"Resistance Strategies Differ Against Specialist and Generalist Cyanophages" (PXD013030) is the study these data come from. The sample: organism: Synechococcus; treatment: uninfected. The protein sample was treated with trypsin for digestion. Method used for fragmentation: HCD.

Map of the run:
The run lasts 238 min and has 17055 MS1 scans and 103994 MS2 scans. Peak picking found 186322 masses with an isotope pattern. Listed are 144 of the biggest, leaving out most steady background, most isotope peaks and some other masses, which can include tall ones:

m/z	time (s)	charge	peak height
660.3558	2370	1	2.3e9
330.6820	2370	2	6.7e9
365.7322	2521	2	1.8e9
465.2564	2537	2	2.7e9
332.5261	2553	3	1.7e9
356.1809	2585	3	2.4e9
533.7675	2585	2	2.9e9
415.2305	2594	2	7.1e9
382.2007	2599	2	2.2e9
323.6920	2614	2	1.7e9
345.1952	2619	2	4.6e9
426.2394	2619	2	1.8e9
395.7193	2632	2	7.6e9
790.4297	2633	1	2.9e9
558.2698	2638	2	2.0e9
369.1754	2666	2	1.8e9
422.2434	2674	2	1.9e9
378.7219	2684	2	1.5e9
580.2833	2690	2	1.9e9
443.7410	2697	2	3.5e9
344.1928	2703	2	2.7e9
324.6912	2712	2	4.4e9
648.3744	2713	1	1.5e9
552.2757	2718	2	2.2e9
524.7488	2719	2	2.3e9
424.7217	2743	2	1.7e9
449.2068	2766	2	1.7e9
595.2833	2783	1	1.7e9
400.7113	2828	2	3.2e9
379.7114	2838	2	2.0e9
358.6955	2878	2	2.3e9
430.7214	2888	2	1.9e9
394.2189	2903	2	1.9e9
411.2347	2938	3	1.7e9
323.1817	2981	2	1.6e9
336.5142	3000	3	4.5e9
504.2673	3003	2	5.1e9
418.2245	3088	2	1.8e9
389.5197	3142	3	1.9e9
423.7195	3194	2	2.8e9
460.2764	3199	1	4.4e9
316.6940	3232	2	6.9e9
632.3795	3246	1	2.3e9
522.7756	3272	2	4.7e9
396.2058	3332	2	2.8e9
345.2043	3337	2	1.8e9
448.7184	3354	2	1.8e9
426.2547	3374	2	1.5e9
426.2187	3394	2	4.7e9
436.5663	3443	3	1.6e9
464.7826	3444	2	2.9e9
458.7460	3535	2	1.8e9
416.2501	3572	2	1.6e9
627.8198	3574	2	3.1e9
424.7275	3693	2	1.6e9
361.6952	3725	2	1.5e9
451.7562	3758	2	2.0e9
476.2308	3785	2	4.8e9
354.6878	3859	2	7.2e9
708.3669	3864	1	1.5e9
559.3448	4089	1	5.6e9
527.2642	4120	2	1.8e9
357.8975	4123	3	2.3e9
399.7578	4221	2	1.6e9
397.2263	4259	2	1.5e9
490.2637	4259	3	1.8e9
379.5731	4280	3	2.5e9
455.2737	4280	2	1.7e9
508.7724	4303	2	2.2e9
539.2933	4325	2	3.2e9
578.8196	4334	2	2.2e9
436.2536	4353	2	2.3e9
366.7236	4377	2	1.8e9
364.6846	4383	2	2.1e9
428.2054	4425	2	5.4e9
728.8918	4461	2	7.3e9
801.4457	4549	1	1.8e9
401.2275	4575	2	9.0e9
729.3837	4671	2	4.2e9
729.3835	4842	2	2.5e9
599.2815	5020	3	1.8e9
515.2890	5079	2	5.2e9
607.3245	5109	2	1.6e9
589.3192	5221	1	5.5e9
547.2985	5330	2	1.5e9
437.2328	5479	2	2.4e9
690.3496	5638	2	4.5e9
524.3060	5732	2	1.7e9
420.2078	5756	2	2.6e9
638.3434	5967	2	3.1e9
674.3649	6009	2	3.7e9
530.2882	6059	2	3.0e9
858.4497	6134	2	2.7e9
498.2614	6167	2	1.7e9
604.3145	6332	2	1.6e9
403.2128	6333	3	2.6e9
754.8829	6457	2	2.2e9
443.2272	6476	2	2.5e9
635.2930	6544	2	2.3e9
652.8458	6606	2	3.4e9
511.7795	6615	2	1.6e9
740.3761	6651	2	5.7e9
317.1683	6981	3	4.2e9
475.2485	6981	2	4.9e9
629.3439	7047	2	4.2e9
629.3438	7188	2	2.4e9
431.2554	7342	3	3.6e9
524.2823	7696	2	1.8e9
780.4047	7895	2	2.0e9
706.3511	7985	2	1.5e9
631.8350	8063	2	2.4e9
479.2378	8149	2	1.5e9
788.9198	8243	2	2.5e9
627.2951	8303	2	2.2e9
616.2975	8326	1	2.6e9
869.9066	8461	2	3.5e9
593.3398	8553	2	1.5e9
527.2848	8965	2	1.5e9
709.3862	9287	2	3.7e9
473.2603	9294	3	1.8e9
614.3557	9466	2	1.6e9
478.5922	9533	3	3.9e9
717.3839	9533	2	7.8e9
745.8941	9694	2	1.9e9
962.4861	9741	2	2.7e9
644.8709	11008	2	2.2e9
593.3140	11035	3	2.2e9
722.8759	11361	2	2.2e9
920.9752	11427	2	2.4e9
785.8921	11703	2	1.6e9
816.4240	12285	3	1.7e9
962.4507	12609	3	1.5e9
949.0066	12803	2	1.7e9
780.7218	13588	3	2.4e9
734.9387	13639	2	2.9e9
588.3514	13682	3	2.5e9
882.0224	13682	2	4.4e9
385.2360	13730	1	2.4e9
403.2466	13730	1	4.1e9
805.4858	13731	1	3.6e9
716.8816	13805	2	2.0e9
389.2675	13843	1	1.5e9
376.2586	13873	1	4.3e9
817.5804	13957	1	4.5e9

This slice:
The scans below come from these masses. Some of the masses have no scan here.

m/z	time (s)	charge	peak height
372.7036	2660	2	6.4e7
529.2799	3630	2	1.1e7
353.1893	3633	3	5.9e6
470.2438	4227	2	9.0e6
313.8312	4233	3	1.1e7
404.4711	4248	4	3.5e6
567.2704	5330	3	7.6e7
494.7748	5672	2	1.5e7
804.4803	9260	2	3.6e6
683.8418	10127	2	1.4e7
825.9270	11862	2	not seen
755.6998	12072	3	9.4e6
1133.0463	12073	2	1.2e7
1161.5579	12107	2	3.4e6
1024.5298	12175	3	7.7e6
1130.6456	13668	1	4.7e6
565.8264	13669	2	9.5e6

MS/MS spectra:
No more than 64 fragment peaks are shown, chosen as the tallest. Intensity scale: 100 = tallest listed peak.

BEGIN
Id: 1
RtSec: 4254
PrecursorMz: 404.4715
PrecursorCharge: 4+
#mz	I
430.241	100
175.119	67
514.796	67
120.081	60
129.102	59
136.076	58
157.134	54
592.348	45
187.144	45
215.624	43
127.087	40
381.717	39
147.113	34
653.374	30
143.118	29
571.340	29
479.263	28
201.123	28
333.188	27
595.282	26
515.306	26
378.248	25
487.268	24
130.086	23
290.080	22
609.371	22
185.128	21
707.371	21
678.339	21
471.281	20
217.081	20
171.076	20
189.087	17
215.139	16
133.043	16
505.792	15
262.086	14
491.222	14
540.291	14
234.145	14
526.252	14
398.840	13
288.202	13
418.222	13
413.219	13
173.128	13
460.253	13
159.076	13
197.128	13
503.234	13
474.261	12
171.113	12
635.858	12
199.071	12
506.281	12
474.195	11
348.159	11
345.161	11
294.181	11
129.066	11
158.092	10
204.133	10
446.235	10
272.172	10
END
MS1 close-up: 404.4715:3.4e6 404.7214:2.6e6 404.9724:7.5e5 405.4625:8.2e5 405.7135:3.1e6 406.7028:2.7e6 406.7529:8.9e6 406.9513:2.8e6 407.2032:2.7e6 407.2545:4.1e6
Interpreted peaks:
y9++ 514.796
y1-H2O 129.102
a2 157.134
y1 147.113
y10++ 571.340
y6++ 378.248
y1-NH3 130.086
b2 185.128
b12++ 678.339
y8++ 471.281
immonium C(cam) 133.043
y9-H2O++ 505.792
y11++ 635.858
y9-NH3++ 506.281
b4 474.195
b3 345.161
Hits: {"ALC[Carbamidomethyl]ELSADNRKPLK": "almost certain"}

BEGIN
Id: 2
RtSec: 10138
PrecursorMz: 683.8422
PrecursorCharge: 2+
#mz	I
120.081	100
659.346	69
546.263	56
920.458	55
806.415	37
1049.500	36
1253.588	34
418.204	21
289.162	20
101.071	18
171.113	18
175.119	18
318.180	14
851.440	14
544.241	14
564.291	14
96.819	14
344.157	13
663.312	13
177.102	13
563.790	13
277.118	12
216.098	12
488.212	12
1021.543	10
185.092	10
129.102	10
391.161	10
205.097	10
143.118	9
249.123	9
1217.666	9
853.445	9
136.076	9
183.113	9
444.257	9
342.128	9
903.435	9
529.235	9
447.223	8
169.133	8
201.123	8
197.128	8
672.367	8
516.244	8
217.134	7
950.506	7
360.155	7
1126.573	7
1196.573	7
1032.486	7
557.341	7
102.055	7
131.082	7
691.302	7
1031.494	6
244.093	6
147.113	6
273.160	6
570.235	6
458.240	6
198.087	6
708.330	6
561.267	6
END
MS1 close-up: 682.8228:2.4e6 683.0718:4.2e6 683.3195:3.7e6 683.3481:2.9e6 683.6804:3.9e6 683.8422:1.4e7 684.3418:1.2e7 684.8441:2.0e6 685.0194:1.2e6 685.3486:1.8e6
Interpreted peaks:
immonium F 120.081
y5 659.346
y4 546.263
y7 920.458
y6 806.415
y8 1049.500
y10 1253.588
y3 418.204
y2 289.162
immonium Q 101.071
b2 171.113
y1 175.119
b3 318.180
b5-NH3 544.241
int. GF-CO 177.102
int. FE 277.118
int. EN-CO 216.098
int. FEN 391.161
int. GF 205.097
a2 143.118
int. FE-CO 249.123
y7-NH3 903.435
y4-NH3 529.235
b4 447.223
y8-H2O++ 516.244
y9 1196.573
immonium E 102.055
b6-NH3 691.302
y8-H2O 1031.494
int. EN 244.093
b6 708.330
b5 561.267
Hits: {"IGFENFIQENR": "almost certain"}

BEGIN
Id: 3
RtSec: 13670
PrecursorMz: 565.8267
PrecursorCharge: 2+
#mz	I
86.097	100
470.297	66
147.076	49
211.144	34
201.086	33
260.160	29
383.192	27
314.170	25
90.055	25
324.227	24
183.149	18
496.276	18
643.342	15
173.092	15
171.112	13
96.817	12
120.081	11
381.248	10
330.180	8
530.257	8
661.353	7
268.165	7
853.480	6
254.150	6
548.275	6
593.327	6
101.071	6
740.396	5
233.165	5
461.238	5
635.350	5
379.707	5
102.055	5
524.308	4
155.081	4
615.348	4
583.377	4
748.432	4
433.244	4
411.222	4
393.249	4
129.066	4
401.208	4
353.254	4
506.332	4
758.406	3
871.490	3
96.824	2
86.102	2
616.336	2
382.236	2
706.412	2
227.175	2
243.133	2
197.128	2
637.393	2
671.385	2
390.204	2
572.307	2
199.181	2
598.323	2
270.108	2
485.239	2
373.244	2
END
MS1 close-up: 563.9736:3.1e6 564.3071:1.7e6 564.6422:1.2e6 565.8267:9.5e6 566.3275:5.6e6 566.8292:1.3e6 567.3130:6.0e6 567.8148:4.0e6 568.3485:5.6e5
Interpreted peaks:
immonium L/I 86.097
y5 470.297
y2 147.076
int. IP 211.144
b2 201.086
y3 260.160
b3 314.170
y1 90.055
int. IPL 324.227
int. IP-CO 183.149
b6-H2O 643.342
a2 173.092
int. LG 171.112
immonium F 120.081
int. PLLG 381.248
b5-H2O 530.257
b6 661.353
b8-H2O 853.480
b5 548.275
b7-H2O 740.396
b4 461.238
immonium E 102.055
y6 583.377
a4 433.244
y2-H2O 129.066
b7 758.406
b8 871.490
int. LL 227.175
int. EL 243.133
int. ELF 390.204
int. LL-CO 199.181
y4 373.244
Hits: {"AELFSIPLLGA": "almost certain"}

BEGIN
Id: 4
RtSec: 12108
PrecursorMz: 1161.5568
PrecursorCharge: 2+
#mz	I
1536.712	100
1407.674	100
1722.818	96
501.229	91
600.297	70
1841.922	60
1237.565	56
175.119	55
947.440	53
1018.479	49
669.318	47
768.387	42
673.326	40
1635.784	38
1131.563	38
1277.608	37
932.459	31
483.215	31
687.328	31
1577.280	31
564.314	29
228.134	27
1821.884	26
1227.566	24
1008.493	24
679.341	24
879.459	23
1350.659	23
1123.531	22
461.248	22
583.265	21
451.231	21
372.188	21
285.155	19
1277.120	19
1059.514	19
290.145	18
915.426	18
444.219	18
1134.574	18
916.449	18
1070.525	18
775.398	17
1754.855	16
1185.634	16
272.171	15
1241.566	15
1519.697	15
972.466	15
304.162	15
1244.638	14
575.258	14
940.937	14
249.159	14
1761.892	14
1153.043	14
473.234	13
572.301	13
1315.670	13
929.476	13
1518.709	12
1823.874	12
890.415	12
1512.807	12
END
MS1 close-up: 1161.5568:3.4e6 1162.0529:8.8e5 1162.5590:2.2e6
Interpreted peaks:
y13 1536.712
y12 1407.674
y15 1722.818
b5 501.229
b6 600.297
y10 1237.565
y1 175.119
b7-H2O 669.318
b8-H2O 768.387
y14 1635.784
b5-H2O 483.215
b7 687.328
y4 564.314
b2 228.134
y16 1821.884
y8 1008.493
y5 679.341
y7 879.459
y11 1350.659
y9 1123.531
y3 451.231
b4 372.188
b3 285.155
y6-NH3 775.398
y13-NH3 1519.697
b10 972.466
y2 304.162
precursor-NH3++ 1153.043
a5 473.234
a6 572.301
y13-H2O 1518.709
Hits: {"[Carbamidomethyl]-LGGSEVSVEGLNDESLDLFER": "more likely than not"}

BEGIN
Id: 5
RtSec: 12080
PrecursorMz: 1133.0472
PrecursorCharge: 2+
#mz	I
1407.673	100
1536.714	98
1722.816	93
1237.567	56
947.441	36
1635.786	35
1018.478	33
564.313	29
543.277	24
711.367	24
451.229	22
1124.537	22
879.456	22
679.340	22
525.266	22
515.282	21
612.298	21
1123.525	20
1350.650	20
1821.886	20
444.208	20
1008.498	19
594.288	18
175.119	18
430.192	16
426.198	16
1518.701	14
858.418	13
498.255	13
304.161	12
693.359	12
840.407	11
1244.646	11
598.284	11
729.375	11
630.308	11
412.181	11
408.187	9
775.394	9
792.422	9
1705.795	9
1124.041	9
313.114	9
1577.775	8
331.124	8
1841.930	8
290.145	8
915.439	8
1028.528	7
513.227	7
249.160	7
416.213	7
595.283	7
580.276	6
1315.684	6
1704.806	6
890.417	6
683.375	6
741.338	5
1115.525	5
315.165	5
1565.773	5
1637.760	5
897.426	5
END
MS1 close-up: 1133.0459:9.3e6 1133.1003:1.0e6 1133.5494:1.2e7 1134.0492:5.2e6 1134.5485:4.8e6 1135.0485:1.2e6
Interpreted peaks:
y12 1407.673
y13 1536.714
y15 1722.816
y10 1237.567
y14 1635.786
y4 564.313
b6 543.277
b8-H2O 711.367
y3 451.229
precursor-NH3++ 1124.537
y7 879.456
y5 679.340
b6-H2O 525.266
a6 515.282
b7-H2O 612.298
y9 1123.525
y11 1350.650
y16 1821.886
b5 444.208
y8 1008.498
y1 175.119
b5-H2O 426.198
y13-H2O 1518.701
b9 858.418
y2 304.161
b9-H2O 840.407
b8 729.375
b7 630.308
y6-NH3 775.394
y6 792.422
y15-NH3 1705.795
precursor-H2O++ 1124.041
int. GGSE 331.124
b10 915.439
b11 1028.528
a5 416.213
y15-H2O 1704.806
b4 315.165
b10-H2O 897.426
Hits: {"LGGSEVSVEGLNDESLDLFER": "almost certain"}

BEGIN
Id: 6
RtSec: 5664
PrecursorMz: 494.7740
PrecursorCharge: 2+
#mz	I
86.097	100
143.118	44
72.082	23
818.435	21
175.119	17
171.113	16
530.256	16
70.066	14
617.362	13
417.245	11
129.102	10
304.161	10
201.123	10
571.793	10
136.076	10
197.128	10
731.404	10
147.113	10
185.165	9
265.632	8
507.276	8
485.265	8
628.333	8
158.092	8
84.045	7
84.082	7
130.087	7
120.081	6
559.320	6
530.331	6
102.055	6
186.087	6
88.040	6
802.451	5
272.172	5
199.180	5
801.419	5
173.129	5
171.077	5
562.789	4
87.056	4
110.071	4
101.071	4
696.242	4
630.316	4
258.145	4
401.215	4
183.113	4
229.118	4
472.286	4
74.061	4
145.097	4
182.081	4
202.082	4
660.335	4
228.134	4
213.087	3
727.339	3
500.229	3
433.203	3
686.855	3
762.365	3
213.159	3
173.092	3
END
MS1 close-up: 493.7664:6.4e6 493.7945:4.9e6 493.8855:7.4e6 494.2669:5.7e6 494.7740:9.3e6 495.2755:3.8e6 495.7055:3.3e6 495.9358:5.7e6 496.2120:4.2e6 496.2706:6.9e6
Interpreted peaks:
immonium L/I 86.097
a2 143.118
y7 818.435
y1 175.119
b2 171.113
y5 617.362
y3 417.245
y2 304.161
int. LS 201.123
y6 731.404
y1-NH3 158.092
immonium E-H2O 84.045
y4 530.331
immonium E 102.055
int. LS-CO 173.129
immonium N 87.056
b3 258.145
int. LS-H2O 183.113
int. SN 202.082
Hits: {"GLSNSLIER": "almost certain"}

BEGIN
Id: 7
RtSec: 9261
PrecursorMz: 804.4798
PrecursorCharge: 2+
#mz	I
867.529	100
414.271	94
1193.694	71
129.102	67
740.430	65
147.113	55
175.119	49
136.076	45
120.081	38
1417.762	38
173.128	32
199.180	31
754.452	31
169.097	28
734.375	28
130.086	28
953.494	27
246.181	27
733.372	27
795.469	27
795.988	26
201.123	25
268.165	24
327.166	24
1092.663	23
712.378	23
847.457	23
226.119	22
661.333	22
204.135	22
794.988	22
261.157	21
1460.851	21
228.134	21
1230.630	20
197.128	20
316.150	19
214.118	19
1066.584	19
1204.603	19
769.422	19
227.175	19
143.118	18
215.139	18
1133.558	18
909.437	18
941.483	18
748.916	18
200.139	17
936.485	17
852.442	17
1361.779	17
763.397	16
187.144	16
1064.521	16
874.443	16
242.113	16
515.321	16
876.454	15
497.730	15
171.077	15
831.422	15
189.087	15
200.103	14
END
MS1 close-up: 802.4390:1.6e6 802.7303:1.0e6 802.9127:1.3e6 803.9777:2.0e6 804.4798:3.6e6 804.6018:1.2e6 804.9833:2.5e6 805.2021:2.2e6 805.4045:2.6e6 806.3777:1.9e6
Interpreted peaks:
b7 867.529
y4 414.271
b10 1193.694
y1-H2O 129.102
y7 740.430
y1 147.113
b6 754.452
y1-NH3 130.086
y2 246.181
precursor-NH3++ 795.469
int. PAV 268.165
int. PQT 327.166
b13 1460.851
b12 1361.779
y5 515.321
Hits: {"RILEIEIPQTPAVK at M+1": "highly likely"}

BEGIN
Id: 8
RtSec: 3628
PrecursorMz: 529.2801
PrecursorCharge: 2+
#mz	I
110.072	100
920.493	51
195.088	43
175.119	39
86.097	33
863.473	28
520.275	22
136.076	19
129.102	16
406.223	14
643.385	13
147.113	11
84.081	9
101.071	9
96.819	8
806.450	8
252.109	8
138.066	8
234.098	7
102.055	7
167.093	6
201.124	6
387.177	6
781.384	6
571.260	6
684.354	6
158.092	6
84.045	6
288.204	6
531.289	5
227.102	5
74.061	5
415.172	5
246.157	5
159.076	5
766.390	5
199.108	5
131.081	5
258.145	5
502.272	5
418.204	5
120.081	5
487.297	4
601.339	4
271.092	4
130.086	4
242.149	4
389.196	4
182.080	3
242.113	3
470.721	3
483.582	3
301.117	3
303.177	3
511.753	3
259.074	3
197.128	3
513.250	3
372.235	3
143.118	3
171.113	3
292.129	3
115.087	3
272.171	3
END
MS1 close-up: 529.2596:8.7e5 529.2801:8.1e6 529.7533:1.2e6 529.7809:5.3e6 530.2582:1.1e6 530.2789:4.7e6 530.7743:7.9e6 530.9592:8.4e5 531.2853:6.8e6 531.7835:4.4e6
Interpreted peaks:
immonium H 110.072
y9 920.493
b2 195.088
y1 175.119
immonium L/I 86.097
y8 863.473
precursor-H2O++ 520.275
immonium Y 136.076
y6 643.385
immonium Q 101.071
y7 806.450
b3 252.109
b3-H2O 234.098
a2 167.093
a4 387.177
b6 571.260
y1-NH3 158.092
immonium Q-NH3 84.045
b4 415.172
y2 246.157
y4 487.297
int. IQ 242.149
Hits: {"HGGYGVIQAR": "almost certain"}

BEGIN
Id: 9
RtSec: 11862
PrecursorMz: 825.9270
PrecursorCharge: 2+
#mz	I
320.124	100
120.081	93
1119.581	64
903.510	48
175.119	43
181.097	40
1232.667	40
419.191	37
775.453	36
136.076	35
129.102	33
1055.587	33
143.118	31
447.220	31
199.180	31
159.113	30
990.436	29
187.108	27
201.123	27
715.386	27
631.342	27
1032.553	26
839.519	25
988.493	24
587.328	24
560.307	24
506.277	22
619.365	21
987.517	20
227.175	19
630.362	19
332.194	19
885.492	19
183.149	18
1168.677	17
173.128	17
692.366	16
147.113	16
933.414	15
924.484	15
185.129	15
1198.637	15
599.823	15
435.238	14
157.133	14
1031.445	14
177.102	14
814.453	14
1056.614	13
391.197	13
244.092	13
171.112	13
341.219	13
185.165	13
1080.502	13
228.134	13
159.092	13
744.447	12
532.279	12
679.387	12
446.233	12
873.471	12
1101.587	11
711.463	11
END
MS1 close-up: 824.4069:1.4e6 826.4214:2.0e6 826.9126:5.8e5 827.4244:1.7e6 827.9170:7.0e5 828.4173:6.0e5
Interpreted peaks:
b3 320.124
immonium F 120.081
y11 1119.581
y9 903.510
y1 175.119
y12 1232.667
b4 419.191
y7 775.453
y11-CH4SO 1055.587
y10 1032.553
y4 506.277
y5 619.365
y12-CH4SO 1168.677
y3 435.238
a4 391.197
int. AGVL 341.219
int. AGV 228.134
b5 532.279
y11-H2O 1101.587
Hits: {"DGFVLSEGAGVLALM[Oxidation]R": "almost certain"}

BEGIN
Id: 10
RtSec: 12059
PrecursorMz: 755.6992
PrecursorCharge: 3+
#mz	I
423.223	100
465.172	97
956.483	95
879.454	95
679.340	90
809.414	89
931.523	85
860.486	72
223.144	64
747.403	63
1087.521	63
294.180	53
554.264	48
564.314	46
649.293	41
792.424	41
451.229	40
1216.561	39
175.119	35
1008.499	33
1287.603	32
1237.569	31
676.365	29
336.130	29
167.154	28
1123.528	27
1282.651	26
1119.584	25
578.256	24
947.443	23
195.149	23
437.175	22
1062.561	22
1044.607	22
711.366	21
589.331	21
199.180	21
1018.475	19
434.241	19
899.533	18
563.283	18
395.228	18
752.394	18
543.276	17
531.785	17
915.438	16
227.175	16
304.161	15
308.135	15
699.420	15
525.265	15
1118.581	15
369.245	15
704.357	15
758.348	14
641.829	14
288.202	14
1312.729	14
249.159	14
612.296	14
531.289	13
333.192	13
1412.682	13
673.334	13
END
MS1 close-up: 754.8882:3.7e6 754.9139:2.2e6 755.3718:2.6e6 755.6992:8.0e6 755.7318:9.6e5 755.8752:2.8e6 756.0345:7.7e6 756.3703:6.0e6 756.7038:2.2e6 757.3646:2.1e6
Same neutral mass as scan 5, in a different charge state and at about the same time. The peaks in common include scan 5's y3, y4, y5, y6, y7, y8, y9 and y10.
Interpreted peaks:
y7 879.454
y5 679.340
y4 564.314
y6 792.424
y3 451.229
y1 175.119
y8 1008.499
y10 1237.569
y9 1123.528
b8-H2O 711.366
b6 543.276
b10 915.438
y2 304.161
b6-H2O 525.265
b7-H2O 612.296
Hits: {"LGGSEVSVEGLNDESLDLFER": "almost certain"}

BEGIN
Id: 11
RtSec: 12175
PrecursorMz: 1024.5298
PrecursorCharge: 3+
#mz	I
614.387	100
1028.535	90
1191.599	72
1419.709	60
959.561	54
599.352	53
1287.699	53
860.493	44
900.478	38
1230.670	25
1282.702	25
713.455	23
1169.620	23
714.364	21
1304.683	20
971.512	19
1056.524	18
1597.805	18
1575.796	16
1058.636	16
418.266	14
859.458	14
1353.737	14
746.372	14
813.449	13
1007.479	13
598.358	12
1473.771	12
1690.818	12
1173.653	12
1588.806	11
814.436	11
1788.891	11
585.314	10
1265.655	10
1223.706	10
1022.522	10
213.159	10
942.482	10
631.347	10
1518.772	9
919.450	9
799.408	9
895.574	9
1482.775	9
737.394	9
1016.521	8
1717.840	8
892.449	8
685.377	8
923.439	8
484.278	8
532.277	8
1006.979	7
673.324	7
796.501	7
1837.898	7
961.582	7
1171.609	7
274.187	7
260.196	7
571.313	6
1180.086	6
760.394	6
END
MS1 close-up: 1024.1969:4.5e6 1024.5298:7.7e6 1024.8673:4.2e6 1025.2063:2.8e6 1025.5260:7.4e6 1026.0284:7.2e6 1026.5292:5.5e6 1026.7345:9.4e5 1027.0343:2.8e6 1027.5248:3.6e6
Interpreted peaks:
y6 614.387
a9 1028.535
y9 959.561
y13 1287.699
y8 860.493
y12 1230.670
b11 1282.702
y7 713.455
b10 1169.620
b9 1056.524
b14 1597.805
y10 1058.636
y4 418.266
b12 1353.737
b18++ 13C 1007.479
b5 598.358
y14 1473.771
y11 1173.653
y15 1588.806
b7 814.436
y17 1788.891
b10++ 585.314
y13-CH4SO 1223.706
b8 942.482
b14++ 799.408
b13 1482.775
y14++ 737.394
y16 1717.840
b15++ 892.449
b18++ 1006.979
y2 260.196
Hits: {"VKQELSEQNLLAEDWGGDVVM[Oxidation]VPVSAIK at M+1": "almost certain"}

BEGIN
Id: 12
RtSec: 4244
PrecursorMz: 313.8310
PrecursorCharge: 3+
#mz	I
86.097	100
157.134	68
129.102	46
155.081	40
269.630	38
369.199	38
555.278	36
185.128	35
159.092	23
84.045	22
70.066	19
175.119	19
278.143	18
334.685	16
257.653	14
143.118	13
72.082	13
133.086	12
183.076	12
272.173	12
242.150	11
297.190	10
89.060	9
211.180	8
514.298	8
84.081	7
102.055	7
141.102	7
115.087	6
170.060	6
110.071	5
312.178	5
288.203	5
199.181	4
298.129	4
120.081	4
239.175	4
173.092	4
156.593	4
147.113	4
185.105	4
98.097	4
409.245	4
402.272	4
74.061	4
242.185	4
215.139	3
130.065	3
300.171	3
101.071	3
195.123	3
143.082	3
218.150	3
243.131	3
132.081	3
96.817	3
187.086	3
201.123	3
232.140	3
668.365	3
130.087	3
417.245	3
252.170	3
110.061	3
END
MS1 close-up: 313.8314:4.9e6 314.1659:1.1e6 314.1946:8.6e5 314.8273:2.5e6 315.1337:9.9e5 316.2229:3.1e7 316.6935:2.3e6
Interpreted peaks:
immonium L/I 86.097
int. AL-CO 157.134
y4-NH3++ 269.630
y3 369.199
y4 555.278
int. AL 185.128
immonium W 159.092
immonium E-H2O 84.045
y1 175.119
y4++ 278.143
y5++ 334.685
b2-H2O 183.076
a1 102.055
int. AA-CO 115.087
immonium H 110.071
y2 312.178
a2 173.092
y2++ 156.593
y3++ 185.105
int. LW 300.171
int. AA 143.082
y5 668.365
Hits: {"EAALWGHR": "almost certain"}

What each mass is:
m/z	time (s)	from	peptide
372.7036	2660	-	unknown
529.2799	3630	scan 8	HGGYGVIQAR
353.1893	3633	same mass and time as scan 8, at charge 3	HGGYGVIQAR
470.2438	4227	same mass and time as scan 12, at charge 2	EAALWGHR
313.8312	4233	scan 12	EAALWGHR
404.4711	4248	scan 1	ALC[Carbamidomethyl]ELSADNRKPLK
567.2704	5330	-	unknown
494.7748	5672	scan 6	GLSNSLIER
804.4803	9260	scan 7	RILEIEIPQTPAVK at M+1
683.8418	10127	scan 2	IGFENFIQENR
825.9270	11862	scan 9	DGFVLSEGAGVLALM[Oxidation]R
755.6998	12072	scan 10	LGGSEVSVEGLNDESLDLFER
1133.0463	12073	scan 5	LGGSEVSVEGLNDESLDLFER
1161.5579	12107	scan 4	[Carbamidomethyl]-LGGSEVSVEGLNDESLDLFER (uncertain)
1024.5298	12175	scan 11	VKQELSEQNLLAEDWGGDVVM[Oxidation]VPVSAIK at M+1
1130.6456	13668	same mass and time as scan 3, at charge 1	AELFSIPLLGA
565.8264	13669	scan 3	AELFSIPLLGA